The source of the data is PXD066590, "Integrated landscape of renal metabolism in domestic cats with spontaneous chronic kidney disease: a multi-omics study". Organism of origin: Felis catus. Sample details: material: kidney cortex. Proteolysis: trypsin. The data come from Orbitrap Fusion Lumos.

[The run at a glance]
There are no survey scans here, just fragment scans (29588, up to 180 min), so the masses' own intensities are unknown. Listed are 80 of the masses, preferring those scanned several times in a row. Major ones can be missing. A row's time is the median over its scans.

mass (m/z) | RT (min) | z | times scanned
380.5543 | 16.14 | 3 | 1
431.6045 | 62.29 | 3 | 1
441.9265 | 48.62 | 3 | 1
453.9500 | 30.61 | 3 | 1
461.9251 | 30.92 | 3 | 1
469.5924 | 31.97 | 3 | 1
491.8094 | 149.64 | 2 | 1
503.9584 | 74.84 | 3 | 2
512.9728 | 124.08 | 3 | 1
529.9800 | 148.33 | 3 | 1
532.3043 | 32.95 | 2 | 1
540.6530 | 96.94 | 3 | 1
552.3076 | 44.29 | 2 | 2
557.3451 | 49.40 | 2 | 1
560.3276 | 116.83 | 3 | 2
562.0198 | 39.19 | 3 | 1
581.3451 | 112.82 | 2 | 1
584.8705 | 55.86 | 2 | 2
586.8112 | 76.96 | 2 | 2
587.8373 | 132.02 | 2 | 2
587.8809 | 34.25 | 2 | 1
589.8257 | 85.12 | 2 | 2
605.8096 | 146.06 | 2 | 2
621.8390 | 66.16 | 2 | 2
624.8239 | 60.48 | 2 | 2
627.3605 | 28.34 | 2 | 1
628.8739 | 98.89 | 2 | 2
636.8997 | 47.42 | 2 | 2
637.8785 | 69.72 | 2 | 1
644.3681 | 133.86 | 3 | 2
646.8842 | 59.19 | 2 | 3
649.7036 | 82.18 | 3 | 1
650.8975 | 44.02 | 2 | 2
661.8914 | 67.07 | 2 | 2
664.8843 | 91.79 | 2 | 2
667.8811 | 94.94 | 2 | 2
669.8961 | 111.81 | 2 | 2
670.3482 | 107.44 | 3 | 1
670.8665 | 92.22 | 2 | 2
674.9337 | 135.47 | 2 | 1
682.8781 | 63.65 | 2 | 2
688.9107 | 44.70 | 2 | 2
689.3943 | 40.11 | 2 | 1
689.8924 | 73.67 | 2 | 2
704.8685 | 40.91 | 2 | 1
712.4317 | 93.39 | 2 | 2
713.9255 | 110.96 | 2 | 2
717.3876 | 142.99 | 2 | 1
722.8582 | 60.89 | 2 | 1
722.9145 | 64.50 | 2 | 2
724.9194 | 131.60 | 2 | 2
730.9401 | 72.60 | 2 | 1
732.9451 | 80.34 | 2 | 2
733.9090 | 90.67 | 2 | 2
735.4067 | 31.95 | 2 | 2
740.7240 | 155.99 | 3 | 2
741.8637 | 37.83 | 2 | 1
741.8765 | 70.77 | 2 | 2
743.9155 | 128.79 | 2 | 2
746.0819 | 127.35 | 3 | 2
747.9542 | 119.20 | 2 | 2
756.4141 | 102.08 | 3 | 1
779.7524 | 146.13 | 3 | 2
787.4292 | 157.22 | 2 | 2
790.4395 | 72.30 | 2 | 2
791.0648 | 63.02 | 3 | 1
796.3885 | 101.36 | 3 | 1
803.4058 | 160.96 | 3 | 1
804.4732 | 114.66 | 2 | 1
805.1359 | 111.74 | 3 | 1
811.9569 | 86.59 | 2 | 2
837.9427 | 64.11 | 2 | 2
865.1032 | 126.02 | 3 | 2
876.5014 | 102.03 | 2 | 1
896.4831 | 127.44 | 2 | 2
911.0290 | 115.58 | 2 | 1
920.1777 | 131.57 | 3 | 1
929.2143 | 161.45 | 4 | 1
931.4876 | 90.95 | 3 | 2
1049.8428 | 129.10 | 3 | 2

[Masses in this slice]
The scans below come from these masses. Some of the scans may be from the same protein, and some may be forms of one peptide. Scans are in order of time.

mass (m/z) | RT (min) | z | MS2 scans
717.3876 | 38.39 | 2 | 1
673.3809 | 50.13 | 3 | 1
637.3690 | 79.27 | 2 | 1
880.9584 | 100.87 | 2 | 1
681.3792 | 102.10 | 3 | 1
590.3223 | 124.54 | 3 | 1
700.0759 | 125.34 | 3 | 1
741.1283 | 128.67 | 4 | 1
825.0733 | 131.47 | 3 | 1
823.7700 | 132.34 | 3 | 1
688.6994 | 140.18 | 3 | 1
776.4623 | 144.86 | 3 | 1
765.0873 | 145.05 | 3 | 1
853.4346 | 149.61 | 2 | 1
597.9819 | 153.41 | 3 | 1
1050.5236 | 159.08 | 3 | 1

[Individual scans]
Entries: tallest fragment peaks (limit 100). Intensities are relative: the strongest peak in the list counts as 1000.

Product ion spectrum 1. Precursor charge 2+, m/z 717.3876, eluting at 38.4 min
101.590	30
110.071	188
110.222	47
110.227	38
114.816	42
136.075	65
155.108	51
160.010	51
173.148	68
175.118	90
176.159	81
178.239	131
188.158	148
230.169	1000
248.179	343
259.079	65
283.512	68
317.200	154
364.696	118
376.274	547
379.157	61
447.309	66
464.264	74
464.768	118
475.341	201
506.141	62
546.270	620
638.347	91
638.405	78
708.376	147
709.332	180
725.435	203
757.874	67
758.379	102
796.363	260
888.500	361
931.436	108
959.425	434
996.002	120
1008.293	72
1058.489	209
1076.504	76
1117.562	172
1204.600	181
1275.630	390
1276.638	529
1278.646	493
Top candidate: (+229.16)-SGGDYSYVK(+229.16)
Confidence in the match: 0.99
Next best: none
Interpreted peaks:
136.08  imm. Y
230.17  tag ion
317.20  b(1)
376.27  y(1)
475.34  y(2)
546.27  b(4)
638.41  y(3)
708.38  precursor-H2O++
709.33  b(5)
725.44  y(4)
796.36  b(6)
888.50  y(5)
931.44  a(7)
959.43  b(7)
1058.49  b(8)
1117.56  y(8)

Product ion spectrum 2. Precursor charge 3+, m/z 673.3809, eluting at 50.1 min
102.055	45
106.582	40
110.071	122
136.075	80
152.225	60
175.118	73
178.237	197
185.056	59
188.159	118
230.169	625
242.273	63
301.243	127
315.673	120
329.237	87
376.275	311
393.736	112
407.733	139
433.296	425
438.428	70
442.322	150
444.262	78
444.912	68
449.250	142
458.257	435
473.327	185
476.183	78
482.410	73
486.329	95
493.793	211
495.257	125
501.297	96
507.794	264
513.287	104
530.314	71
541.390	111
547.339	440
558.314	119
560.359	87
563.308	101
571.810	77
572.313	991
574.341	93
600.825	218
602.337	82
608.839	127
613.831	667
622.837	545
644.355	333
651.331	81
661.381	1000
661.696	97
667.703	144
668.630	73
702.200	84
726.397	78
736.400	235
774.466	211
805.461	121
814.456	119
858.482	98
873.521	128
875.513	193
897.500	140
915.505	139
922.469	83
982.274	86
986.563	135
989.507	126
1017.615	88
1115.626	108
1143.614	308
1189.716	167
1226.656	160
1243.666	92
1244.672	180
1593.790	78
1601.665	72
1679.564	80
Top candidate: (+229.16)-RDEIATVETINNGK(+229.16)
Confidence in the match: 0.99
Next best: none
Interpreted peaks:
102.06  imm. E
230.17  tag ion
315.67  b(3)++
376.28  y(1)
407.73  b(5)++
433.30  y(2)
449.25  b(6)-H2O++
458.26  b(6)++
501.30  b(2)
507.79  b(7)++
530.31  y(3)-NH3
547.34  y(3)
563.31  b(8)-H2O++
572.31  b(8)++
613.83  b(9)-H2O++
622.84  b(9)++
644.36  y(4)-NH3
661.38  y(4)
667.70  precursor-NH3+++
726.40  b(4)-NH3
736.40  b(11)++
774.47  y(5)
814.46  b(5)
858.48  y(6)-NH3
875.51  y(6)
897.50  b(6)-H2O
915.51  b(6)
1115.63  a(8)
1143.61  b(8)
1226.66  b(9)-H2O
1244.67  b(9)

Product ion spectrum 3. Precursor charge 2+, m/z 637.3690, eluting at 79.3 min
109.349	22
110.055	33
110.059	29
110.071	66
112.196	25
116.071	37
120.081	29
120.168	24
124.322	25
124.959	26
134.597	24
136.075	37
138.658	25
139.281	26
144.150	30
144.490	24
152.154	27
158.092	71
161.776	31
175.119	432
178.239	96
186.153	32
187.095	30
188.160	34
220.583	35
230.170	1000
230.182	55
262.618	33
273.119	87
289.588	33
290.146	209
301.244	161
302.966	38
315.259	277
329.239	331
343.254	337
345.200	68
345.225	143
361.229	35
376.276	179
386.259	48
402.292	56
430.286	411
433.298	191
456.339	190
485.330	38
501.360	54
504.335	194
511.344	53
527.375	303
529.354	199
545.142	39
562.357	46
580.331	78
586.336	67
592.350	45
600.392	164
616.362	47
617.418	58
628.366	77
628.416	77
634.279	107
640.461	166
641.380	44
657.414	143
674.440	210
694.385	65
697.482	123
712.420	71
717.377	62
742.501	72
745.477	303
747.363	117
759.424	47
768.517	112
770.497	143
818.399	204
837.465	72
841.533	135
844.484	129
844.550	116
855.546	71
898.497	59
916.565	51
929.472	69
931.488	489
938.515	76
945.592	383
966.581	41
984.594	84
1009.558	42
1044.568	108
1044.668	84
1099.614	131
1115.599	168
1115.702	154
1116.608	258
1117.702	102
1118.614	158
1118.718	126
Top candidate: (+229.16)-ILAIGASEDR
Confidence in the match: 0.99
Next best: none
Interpreted peaks:
158.09  y(1)-NH3
175.12  y(1)
230.17  tag ion
273.12  y(2)-NH3
290.15  y(2)
315.26  a(1)
343.25  b(1)
456.34  b(2)
527.38  b(3)
628.37  precursor-H2O++
634.28  y(6)
640.46  b(4)
697.48  b(5)
747.36  y(7)
768.52  b(6)
818.40  y(8)
855.55  b(7)
931.49  y(9)
966.58  b(8)-H2O
984.59  b(8)
1099.61  b(9)

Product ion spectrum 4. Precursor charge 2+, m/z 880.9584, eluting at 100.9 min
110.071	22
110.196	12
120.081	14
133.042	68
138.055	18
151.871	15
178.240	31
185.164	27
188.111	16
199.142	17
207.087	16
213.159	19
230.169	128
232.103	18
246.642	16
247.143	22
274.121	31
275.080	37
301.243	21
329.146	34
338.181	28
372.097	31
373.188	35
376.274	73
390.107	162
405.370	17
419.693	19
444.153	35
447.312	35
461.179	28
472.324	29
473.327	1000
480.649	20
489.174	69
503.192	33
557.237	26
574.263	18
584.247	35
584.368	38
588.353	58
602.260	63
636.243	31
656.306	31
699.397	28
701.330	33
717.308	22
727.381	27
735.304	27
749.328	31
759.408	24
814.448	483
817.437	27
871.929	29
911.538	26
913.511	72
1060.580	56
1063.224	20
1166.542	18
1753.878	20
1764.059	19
Top candidate: VLC(+57.02)GGDVFVPEDPK(+229.16)
Confidence in the match: 0.99
Next best: none
Interpreted peaks:
120.08  imm. F
133.04  imm. C(cam)
185.16  a(2)
213.16  b(2)
230.17  tag ion
247.14  int(VF)
274.12  int(LC(+57.02))
275.08  int(C(+57.02)GG)
329.15  int(GGDV)
373.19  b(3)
376.27  y(1)
390.11  int(C(+57.02)GGD)
473.33  y(2)
574.26  a(6)
584.25  b(6)-H2O
588.35  y(3)
602.26  b(6)
701.33  b(7)
814.45  y(5)
913.51  y(6)
1060.58  y(7)

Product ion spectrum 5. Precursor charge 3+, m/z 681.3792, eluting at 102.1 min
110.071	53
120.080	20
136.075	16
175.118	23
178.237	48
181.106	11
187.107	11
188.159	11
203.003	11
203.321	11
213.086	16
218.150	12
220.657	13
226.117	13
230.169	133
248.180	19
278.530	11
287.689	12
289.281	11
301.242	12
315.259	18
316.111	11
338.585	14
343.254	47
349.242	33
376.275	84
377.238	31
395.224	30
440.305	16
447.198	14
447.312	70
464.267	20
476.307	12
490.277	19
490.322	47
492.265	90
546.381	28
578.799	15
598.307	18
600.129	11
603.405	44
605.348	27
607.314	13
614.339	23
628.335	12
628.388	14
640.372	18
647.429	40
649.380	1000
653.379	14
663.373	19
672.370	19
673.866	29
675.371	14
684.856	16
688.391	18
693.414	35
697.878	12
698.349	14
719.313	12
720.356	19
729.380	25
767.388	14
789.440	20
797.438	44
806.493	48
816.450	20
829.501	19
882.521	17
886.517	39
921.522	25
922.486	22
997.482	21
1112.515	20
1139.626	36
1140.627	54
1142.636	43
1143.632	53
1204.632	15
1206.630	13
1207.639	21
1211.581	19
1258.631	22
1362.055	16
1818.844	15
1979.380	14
Top candidate: (+229.16)-LFLPEGPC(+57.02)DHTVAK(+229.16)
Confidence in the match: 0.99
Next best: none
Interpreted peaks:
110.07  imm. H
120.08  imm. F
230.17  tag ion
315.26  a(1)
343.25  b(1)
376.28  y(1)
447.31  y(2)
490.32  b(2)
546.38  y(3)
578.80  y(8)++
598.31  y(9)-H2O++
603.41  b(3)
607.31  y(9)++
647.43  y(4)
675.37  precursor-H2O+++
698.35  b(10)++
720.36  y(11)++
829.50  b(5)
886.52  b(6)
1258.63  b(9)

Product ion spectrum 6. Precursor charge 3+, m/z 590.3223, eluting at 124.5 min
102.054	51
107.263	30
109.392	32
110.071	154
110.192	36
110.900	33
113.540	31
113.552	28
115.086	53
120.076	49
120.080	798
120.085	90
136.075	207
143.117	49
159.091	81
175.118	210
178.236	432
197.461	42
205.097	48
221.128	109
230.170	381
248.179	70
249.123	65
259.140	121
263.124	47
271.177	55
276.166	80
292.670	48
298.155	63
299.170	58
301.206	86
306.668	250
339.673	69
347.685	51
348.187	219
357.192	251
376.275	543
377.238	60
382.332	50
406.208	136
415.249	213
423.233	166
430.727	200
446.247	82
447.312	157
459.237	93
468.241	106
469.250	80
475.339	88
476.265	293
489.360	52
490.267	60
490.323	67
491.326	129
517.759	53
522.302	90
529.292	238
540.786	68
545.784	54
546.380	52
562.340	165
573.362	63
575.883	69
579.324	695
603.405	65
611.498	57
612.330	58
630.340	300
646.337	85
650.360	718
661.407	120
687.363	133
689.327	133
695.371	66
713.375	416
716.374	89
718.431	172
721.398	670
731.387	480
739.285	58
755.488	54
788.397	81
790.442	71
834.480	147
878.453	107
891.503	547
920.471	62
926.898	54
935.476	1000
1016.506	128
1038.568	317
Top candidate: (+229.16)-ANNTTFGLAAGVFTR
Confidence in the match: 0.99
Next best: none
Interpreted peaks:
120.08  imm. F
175.12  y(1)
205.10  int(FG)
221.13  int(TF-CO)
230.17  tag ion
249.12  int(TF)
259.14  y(2)-NH3
276.17  y(2)
299.17  int(AAGV)
301.21  b(1)
406.21  y(3)-NH3
415.25  b(2)
423.23  y(3)
522.30  y(4)
529.29  b(3)
579.32  y(5)
612.33  b(4)-H2O
630.34  b(4)
650.36  y(6)
713.38  b(5)-H2O
721.40  y(7)
731.39  b(5)
834.48  y(8)
878.45  b(6)
891.50  y(9)
935.48  b(7)
1038.57  y(10)

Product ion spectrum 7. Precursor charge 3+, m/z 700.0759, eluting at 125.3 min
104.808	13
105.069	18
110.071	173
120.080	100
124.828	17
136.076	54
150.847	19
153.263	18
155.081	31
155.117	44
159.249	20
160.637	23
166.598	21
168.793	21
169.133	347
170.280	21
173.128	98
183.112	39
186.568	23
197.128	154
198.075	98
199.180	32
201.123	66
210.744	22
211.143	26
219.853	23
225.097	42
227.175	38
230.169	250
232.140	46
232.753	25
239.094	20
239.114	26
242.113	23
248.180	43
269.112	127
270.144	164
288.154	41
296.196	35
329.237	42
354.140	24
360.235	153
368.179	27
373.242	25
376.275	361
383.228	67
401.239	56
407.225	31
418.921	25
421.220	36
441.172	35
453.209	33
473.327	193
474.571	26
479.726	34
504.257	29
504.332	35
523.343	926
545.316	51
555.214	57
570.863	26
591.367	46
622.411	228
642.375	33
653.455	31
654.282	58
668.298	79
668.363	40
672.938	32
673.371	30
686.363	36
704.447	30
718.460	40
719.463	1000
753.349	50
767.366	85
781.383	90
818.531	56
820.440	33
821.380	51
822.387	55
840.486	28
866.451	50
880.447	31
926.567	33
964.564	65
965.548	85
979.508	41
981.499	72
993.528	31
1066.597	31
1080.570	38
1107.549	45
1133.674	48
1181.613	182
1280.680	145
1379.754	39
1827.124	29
Top candidate: LSSLLLNSHTDVVPVFK(+229.16)
Confidence in the match: 0.99
Next best: none
Interpreted peaks:
110.07  imm. H
120.08  imm. F
169.13  int(VP-CO)
173.13  a(2)
183.11  b(2)-H2O
197.13  int(VP)
199.18  int(LL-CO)
201.12  b(2)
225.10  int(SH)
227.18  int(LL)
230.17  tag ion
239.11  int(HT)
270.14  b(3)-H2O
288.15  b(3)
296.20  int(VVP)
354.14  int(HTD)
360.24  y(4)++
373.24  a(4)
376.28  y(1)
383.23  b(4)-H2O
401.24  b(4)
441.17  int(SHTD)
453.21  int(HTDV)
523.34  y(2)
622.41  y(3)
719.46  y(4)
818.53  y(5)
840.49  y(13)-H2O++
1133.67  y(8)
1181.61  b(11)
1280.68  b(12)
1379.75  b(13)

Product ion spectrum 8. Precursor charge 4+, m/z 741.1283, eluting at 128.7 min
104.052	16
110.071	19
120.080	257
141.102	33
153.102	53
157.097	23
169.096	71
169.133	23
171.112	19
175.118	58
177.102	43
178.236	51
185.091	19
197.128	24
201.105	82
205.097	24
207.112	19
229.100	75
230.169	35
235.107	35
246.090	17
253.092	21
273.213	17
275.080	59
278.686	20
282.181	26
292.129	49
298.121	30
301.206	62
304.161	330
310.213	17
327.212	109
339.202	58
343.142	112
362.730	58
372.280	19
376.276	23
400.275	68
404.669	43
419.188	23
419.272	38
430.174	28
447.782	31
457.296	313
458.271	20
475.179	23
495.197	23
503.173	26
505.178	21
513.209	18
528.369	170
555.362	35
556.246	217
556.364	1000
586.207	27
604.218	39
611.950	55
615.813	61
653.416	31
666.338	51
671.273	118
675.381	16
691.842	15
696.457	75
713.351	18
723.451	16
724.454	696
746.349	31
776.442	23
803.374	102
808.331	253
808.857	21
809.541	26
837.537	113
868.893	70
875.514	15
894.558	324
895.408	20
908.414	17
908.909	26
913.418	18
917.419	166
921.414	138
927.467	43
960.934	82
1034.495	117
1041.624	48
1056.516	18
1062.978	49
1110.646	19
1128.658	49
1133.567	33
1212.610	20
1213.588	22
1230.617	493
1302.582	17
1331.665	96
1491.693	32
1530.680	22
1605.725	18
Top candidate: (+229.16)-AVGVPALGFSPMNC(+57.02)TPVLLHDHDER
Confidence in the match: 0.99
Next best: none
Interpreted peaks:
104.05  imm. M
110.07  imm. H
120.08  imm. F
141.10  int(PA-CO)
157.10  int(VG)
169.10  int(PA)
169.13  int(VP-CO)
171.11  int(LG)
175.12  y(1)
177.10  int(GF-CO)
185.09  int(SP)
197.13  int(VP)
201.11  int(PM-CO)
205.10  int(GF)
207.11  int(FS-CO)
229.10  int(PM)
230.17  tag ion
235.11  int(FS)
246.09  int(MN)
253.09  int(HD)
273.21  a(1)
275.08  int(NC(+57.02))
282.18  int(PAL)
292.13  int(GFS)
301.21  b(1)
304.16  y(2)
310.21  int(PVL)
339.20  int(PALG)
343.14  int(PMN)
372.28  a(2)
400.28  b(2)
404.67  y(6)++
419.19  y(3)
430.17  int(SPMN)
457.30  b(3)
503.17  int(PMNC(+57.02))
505.18  int(HDHD)
528.37  a(4)
556.25  y(4)
556.36  b(4)
604.22  int(PMNC(+57.02)T)
611.95  y(15)+++
615.81  y(10)++
653.42  b(5)
666.34  y(11)++
671.27  y(5)
675.38  int(PVLLHD)
696.46  a(6)
724.45  b(6)
746.35  y(12)++
803.37  y(13)++
808.33  y(6)
809.54  a(7)
837.54  b(7)
868.89  y(14)++
894.56  b(8)
908.41  y(15)-H2O++
908.91  y(15)-NH3++
917.42  y(15)++
921.41  y(7)
960.93  y(16)++
1034.50  y(8)
1041.62  b(9)
1062.98  y(18)++
1110.65  b(10)-H2O
1128.66  b(10)
1133.57  y(9)
1212.61  y(10)-H2O
1213.59  y(10)-NH3
1230.62  y(10)
1331.67  y(11)
1491.69  y(12)
1605.73  y(13)

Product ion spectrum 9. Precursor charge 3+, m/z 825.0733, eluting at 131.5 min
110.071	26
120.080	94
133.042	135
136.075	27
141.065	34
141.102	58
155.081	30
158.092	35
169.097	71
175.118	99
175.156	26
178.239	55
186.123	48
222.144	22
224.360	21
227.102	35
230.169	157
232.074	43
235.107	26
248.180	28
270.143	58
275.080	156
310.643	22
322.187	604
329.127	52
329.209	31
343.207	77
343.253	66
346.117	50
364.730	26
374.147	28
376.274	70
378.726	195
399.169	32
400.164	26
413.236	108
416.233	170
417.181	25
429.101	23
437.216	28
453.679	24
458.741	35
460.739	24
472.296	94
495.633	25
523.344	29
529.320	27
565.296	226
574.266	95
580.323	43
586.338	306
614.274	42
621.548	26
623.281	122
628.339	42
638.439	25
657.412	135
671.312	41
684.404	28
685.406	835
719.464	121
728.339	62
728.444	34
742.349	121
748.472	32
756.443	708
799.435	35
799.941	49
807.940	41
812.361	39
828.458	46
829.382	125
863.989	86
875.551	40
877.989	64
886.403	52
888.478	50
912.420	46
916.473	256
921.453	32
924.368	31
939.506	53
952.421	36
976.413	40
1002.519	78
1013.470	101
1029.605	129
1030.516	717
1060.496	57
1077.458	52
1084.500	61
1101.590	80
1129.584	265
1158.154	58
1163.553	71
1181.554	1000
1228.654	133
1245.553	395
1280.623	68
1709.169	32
Top candidate: (+229.16)-LEGGVAC(+57.02)NVVPATM(+15.99)SASFDFR
Confidence in the match: 0.99
Next best: none
Interpreted peaks:
120.08  imm. F
133.04  imm. C(cam)
141.10  int(PA-CO)
158.09  y(1)-NH3
169.10  int(PA)
175.12  y(1)
230.17  tag ion
232.07  int(AC(+57.02))
235.11  int(SF)
270.14  int(PAT)
275.08  int(C(+57.02)N)
322.19  y(2)
343.25  b(1)
346.12  int(AC(+57.02)N)
374.15  int(C(+57.02)NV)
417.18  int(PATM(+15.99))
437.22  y(3)
472.30  b(2)
529.32  b(3)
586.34  b(4)
614.27  y(11)-H2O++
623.28  y(11)++
657.41  a(5)
671.31  y(5)
685.41  b(5)
728.44  a(6)
742.35  y(6)
756.44  b(6)
812.36  y(7)-NH3
829.38  y(7)
888.48  a(7)
912.42  y(8)-CH4SO
916.47  b(7)
976.41  y(8)
1002.52  a(8)
1013.47  y(9)-CH4SO
1030.52  b(8)
1077.46  y(9)
1084.50  y(10)-CH4SO
1101.59  a(9)
1129.58  b(9)
1181.55  y(11)-CH4SO
1228.65  b(10)
1245.55  y(11)
1280.62  y(12)-CH4SO

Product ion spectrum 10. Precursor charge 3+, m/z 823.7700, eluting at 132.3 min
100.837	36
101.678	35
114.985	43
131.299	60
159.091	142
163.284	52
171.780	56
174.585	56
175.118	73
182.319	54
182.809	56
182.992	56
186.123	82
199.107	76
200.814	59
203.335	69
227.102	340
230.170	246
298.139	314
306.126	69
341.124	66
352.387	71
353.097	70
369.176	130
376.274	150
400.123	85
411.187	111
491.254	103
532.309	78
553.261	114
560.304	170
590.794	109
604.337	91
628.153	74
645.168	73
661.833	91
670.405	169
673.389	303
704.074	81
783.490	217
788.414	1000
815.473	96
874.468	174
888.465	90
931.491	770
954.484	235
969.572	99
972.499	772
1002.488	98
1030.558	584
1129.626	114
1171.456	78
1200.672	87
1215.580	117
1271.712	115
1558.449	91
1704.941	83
Top candidate: (+229.16)-GC(+57.02)ILDPSPEAAVVGGNVLTSQR
Confidence in the match: 0.99
Next best: none
Interpreted peaks:
175.12  y(1)
199.11  int(PE-CO)
227.10  int(PE)
230.17  tag ion
298.14  int(PEA)
369.18  int(PEAA)
411.19  int(PSPE)
491.25  y(4)
532.31  a(3)
553.26  int(PSPEAA)
560.30  b(3)
604.34  y(5)
673.39  b(4)
788.41  b(5)
874.47  y(8)
931.49  y(9)
954.48  b(7)-H2O
972.50  b(7)
1030.56  y(10)
1129.63  y(11)
1200.67  y(12)
1271.71  y(13)

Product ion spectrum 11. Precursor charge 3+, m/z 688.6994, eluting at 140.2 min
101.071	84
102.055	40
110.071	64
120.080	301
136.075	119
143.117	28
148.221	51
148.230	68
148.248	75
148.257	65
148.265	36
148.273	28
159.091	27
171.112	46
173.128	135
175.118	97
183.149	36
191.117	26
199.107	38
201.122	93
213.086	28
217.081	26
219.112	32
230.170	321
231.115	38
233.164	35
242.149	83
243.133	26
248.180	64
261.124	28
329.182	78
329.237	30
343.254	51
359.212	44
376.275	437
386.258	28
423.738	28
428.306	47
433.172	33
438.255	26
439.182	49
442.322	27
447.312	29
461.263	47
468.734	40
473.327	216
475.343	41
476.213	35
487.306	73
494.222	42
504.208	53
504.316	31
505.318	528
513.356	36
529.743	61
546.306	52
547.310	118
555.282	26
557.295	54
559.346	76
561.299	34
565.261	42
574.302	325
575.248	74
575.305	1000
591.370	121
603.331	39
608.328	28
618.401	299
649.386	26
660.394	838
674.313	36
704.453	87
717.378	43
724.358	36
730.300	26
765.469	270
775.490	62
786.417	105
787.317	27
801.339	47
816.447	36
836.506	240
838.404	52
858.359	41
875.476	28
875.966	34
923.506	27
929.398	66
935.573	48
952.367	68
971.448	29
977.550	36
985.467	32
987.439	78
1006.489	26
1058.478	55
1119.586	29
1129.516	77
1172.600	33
Top candidate: TVQPEPDYGAAVAFLEK(+229.16)
Confidence in the match: 0.99
Next best: none
Interpreted peaks:
101.07  imm. Q
102.06  imm. E
120.08  imm. F
136.08  imm. Y
173.13  a(2)
201.12  b(2)
230.17  tag ion
242.15  int(AAV)
329.18  b(3)
376.28  y(1)
433.17  int(PDYG)
439.18  int(PEPD)
487.31  y(2)-H2O
504.21  int(PDYGA)
505.32  y(2)
575.25  int(PDYGAA)
618.40  y(3)
765.47  y(4)
836.51  y(5)
935.57  y(6)
987.44  b(9)
1058.48  b(10)
1129.52  b(11)

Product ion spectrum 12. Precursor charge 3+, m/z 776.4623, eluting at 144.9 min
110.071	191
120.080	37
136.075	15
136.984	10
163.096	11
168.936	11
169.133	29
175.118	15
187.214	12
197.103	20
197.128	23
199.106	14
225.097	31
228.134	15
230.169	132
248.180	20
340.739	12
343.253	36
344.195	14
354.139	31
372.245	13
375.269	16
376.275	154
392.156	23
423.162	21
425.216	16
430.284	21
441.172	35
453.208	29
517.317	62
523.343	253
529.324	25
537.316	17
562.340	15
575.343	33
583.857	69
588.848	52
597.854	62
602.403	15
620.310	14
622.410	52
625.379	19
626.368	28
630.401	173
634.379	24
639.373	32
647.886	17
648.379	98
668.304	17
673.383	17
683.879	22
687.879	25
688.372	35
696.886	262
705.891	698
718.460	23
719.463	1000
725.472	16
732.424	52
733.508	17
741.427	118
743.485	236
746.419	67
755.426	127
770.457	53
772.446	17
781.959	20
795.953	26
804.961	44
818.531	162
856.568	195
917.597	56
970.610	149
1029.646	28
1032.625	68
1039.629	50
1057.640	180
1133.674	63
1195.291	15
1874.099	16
Relative to scan 7, this peptide measures about 229.16 Da heavier. The peaks in common include scan 7's y(1), y(2), y(3), y(4), y(5) and y(8). Shifted by that mass: that scan's b(2) to 430.28, b(3) to 517.32, b(4) to 630.40.
Top candidate: (+229.16)-LSSLLLNSHTDVVPVFK(+229.16)
Confidence in the match: 0.99
Next best: none
Interpreted peaks:
110.07  imm. H
120.08  imm. F
169.13  int(VP-CO)
197.10  int(SH-CO)
197.13  int(VP)
225.10  int(SH)
228.13  int(LN)
230.17  tag ion
343.25  b(1)
344.20  int(PVF)
354.14  int(HTD)
376.28  y(1)
430.28  b(2)
441.17  int(SHTD)
453.21  int(HTDV)
517.32  b(3)
523.34  y(2)
588.85  b(9)-H2O++
597.85  b(9)++
602.40  a(4)
622.41  y(3)
630.40  b(4)
639.37  b(10)-H2O++
648.38  b(10)++
696.89  b(11)-H2O++
705.89  b(11)++
719.46  y(4)
725.47  b(5)-H2O
743.49  b(5)
746.42  b(12)-H2O++
755.43  b(12)++
770.46  precursor-H2O+++
795.95  b(13)-H2O++
804.96  b(13)++
818.53  y(5)
856.57  b(6)
917.60  y(6)
970.61  b(7)
1029.65  a(8)
1032.63  y(7)
1039.63  b(8)-H2O
1057.64  b(8)
1133.67  y(8)

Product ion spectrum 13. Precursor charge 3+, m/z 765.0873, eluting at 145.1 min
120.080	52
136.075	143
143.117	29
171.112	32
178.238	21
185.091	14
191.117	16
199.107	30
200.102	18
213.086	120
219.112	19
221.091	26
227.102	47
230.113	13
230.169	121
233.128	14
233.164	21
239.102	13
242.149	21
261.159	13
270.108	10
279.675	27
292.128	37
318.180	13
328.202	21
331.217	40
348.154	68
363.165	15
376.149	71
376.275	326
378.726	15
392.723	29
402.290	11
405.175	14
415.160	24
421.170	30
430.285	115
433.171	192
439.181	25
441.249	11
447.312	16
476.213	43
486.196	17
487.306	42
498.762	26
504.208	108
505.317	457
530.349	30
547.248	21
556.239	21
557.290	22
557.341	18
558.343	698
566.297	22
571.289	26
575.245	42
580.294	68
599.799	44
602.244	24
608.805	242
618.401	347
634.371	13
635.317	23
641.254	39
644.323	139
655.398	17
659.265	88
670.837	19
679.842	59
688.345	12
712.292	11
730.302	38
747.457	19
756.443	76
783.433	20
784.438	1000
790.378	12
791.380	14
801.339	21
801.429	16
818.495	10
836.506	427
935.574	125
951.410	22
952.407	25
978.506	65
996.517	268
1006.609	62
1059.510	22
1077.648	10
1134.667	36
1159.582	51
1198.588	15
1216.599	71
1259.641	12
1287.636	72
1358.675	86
Against scan 11, the neutral mass is about 229.16 Da heavier. The peaks in common include scan 11's y(1), y(2), y(3), y(5) and y(6). Moved by the same mass: scan 11's b(2) to 430.29, b(3) to 558.34, b(9) to 1216.60, b(10) to 1287.64, b(11) to 1358.68.
Top candidate: (+229.16)-TVQPEPDYGAAVAFLEK(+229.16)
Confidence in the match: 0.99
Next best: none
Interpreted peaks:
120.08  imm. F
136.08  imm. Y
143.12  int(AV-CO)
171.11  int(AV)
185.09  int(PD-CO)
191.12  int(AF-CO)
199.11  int(PE-CO)
200.10  int(GAA)
213.09  int(PD)
219.11  int(AF)
221.09  int(YG)
227.10  int(PE)
230.17  tag ion
233.16  int(FL-CO)
242.15  int(AAV)
261.16  int(FL)
292.13  int(YGA)
318.18  int(VAF)
331.22  b(1)
363.17  int(YGAA)
376.15  int(PDY)
376.28  y(1)
402.29  a(2)
430.29  b(2)
433.17  int(PDYG)
439.18  int(PEPD)
487.31  y(2)-H2O
504.21  int(PDYGA)
505.32  y(2)
530.35  a(3)
558.34  b(3)
575.25  int(PDYGAA)
602.24  int(PEPDY)
618.40  y(3)
655.40  b(4)
659.27  int(PEPDYG)
747.46  y(4)-H2O
756.44  a(5)
784.44  b(5)
818.50  y(5)-H2O
836.51  y(5)
935.57  y(6)
978.51  b(7)-H2O
996.52  b(7)
1006.61  y(7)
1077.65  y(8)
1134.67  y(9)
1159.58  b(8)
1198.59  b(9)-H2O
1216.60  b(9)
1259.64  a(10)
1287.64  b(10)
1358.68  b(11)

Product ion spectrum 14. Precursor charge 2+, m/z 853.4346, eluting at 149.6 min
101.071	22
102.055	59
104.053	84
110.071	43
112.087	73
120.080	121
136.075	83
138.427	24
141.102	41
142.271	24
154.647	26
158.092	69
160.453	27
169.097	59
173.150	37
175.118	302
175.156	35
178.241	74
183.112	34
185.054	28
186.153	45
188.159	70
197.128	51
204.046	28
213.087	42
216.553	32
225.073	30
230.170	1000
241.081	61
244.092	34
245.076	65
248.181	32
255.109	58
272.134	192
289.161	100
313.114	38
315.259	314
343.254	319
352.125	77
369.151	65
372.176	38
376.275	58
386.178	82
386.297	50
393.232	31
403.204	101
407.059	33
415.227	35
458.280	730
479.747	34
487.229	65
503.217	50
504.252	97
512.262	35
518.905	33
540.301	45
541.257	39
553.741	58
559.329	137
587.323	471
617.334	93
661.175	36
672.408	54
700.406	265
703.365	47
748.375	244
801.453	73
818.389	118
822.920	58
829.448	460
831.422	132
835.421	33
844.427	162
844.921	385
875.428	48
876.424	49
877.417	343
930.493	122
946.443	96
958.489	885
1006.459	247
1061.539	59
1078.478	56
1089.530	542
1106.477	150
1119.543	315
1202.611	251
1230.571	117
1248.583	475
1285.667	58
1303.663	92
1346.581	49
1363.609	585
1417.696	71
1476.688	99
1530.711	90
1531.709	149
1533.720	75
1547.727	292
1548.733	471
Top candidate: (+229.16)-IDELEEMLTNNR
Confidence in the match: 0.99
Next best: none
Interpreted peaks:
102.06  imm. E
104.05  imm. M
112.09  imm. R-NH3
158.09  y(1)-NH3
175.12  y(1)
230.17  tag ion
245.08  int(DE)
272.13  y(2)-NH3
289.16  y(2)
315.26  a(1)
343.25  b(1)
372.18  int(ELE)
386.18  y(3)-NH3
403.20  y(3)
458.28  b(2)
487.23  y(4)-NH3
503.22  int(LEEM)
504.25  y(4)
559.33  a(3)
587.32  b(3)
617.33  y(5)
672.41  a(4)
700.41  b(4)
748.38  y(6)
801.45  a(5)
829.45  b(5)
844.43  precursor-H2O++
844.92  precursor-NH3++
877.42  y(7)
930.49  a(6)
958.49  b(6)
1006.46  y(8)
1061.54  a(7)
1089.53  b(7)
1119.54  y(9)
1202.61  b(8)
1230.57  y(10)-H2O
1248.58  y(10)
1303.66  b(9)
1346.58  y(11)-NH3
1363.61  y(11)
1417.70  b(10)

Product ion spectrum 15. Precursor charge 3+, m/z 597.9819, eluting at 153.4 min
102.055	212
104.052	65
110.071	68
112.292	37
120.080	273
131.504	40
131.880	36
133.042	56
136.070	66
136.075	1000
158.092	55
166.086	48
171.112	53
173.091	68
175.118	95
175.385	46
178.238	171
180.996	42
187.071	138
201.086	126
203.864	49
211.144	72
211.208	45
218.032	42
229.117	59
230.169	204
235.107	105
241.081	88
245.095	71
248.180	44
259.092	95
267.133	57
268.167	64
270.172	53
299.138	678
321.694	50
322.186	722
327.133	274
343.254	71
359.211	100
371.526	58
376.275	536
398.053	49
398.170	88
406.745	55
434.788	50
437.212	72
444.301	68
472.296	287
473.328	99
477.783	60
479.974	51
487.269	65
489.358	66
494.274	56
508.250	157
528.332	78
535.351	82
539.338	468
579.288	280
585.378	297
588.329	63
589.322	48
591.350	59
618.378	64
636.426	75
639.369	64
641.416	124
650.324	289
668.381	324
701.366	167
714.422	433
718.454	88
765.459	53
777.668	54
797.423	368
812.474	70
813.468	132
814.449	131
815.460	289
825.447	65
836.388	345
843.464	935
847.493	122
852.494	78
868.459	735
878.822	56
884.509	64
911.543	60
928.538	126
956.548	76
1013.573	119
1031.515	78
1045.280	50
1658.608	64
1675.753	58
Top candidate: (+229.16)-ELIEELGEAAADFR
Confidence in the match: 0.99
Next best: none
Interpreted peaks:
102.06  imm. E
120.08  imm. F
158.09  y(1)-NH3
175.12  y(1)
230.17  tag ion
322.19  y(2)
359.21  b(1)
437.21  y(3)
444.30  a(2)
472.30  b(2)
508.25  y(4)
579.29  y(5)
585.38  b(3)
650.32  y(6)
714.42  b(4)
825.45  b(5)-H2O
836.39  y(8)
843.46  b(5)
956.55  b(6)
1013.57  b(7)

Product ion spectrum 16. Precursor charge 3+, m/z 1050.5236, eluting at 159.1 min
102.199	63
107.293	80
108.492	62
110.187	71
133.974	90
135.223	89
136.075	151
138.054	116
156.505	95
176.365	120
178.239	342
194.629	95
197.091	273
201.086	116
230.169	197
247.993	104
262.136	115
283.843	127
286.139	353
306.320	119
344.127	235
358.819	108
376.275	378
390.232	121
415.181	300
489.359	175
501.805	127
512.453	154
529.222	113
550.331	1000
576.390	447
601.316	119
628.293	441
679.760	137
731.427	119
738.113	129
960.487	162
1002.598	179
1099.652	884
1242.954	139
Top candidate: (+42.01)-TAAENVC(+57.02)YTLINVPMDSEPPSEISLK(+229.16)
Confidence in the match: 0.90
Next best: none
Interpreted peaks:
136.08  imm. Y
197.09  b(2)-H2O
201.09  int(AE)
230.17  tag ion
286.14  b(3)
344.13  int(PMD)
376.28  y(1)
415.18  b(4)
489.36  y(2)
501.81  y(7)++
529.22  b(5)
550.33  y(8)++
576.39  y(3)
628.29  b(6)
1002.60  y(7)
1099.65  y(8)

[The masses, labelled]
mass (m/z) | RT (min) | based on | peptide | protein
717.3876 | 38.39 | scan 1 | (+229.16)-SGGDYSYVK(+229.16) | SLC7A8
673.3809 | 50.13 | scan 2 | (+229.16)-RDEIATVETINNGK(+229.16) | ALDH9A1
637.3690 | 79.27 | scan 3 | (+229.16)-ILAIGASEDR | DLAT
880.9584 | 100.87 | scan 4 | VLC(+57.02)GGDVFVPEDPK(+229.16) | ALDH9A1
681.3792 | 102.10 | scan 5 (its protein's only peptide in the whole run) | (+229.16)-LFLPEGPC(+57.02)DHTVAK(+229.16) | SKIV2L (rests on one peptide)
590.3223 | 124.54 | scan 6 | (+229.16)-ANNTTFGLAAGVFTR | ALDH9A1
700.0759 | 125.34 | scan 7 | LSSLLLNSHTDVVPVFK(+229.16) | GFUS
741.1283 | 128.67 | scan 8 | (+229.16)-AVGVPALGFSPMNC(+57.02)TPVLLHDHDER | GFUS
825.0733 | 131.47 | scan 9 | (+229.16)-LEGGVAC(+57.02)NVVPATM(+15.99)SASFDFR | GFUS
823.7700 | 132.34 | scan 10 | (+229.16)-GC(+57.02)ILDPSPEAAVVGGNVLTSQR | OPLAH
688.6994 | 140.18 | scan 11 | TVQPEPDYGAAVAFLEK(+229.16) | GFUS
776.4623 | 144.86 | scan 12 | (+229.16)-LSSLLLNSHTDVVPVFK(+229.16) | GFUS
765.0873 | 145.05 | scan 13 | (+229.16)-TVQPEPDYGAAVAFLEK(+229.16) | GFUS
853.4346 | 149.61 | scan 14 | (+229.16)-IDELEEMLTNNR | NDUFS2
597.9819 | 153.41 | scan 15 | (+229.16)-ELIEELGEAAADFR | NUDT16
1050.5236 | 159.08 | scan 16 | (+42.01)-TAAENVC(+57.02)YTLINVPMDSEPPSEISLK(+229.16) | COPB1

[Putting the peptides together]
- Scans 2, 4 and 6: 3 peptides of Aldehyde dehydrogenase domain-containing protein (ALDH9A1, A0ABI7W1M2). These scans cover residues 112-125, 377-390 and 436-450 of its 518 residues.
- Scans 7, 8, 9, 11, 12 and 13: 4 peptides of N-acyl-aliphatic-L-amino acid amidohydrolase (GFUS, A0ABI8A0W7). These scans cover residues 74-90, 122-138, 306-326 and 404-428 of its 458 residues.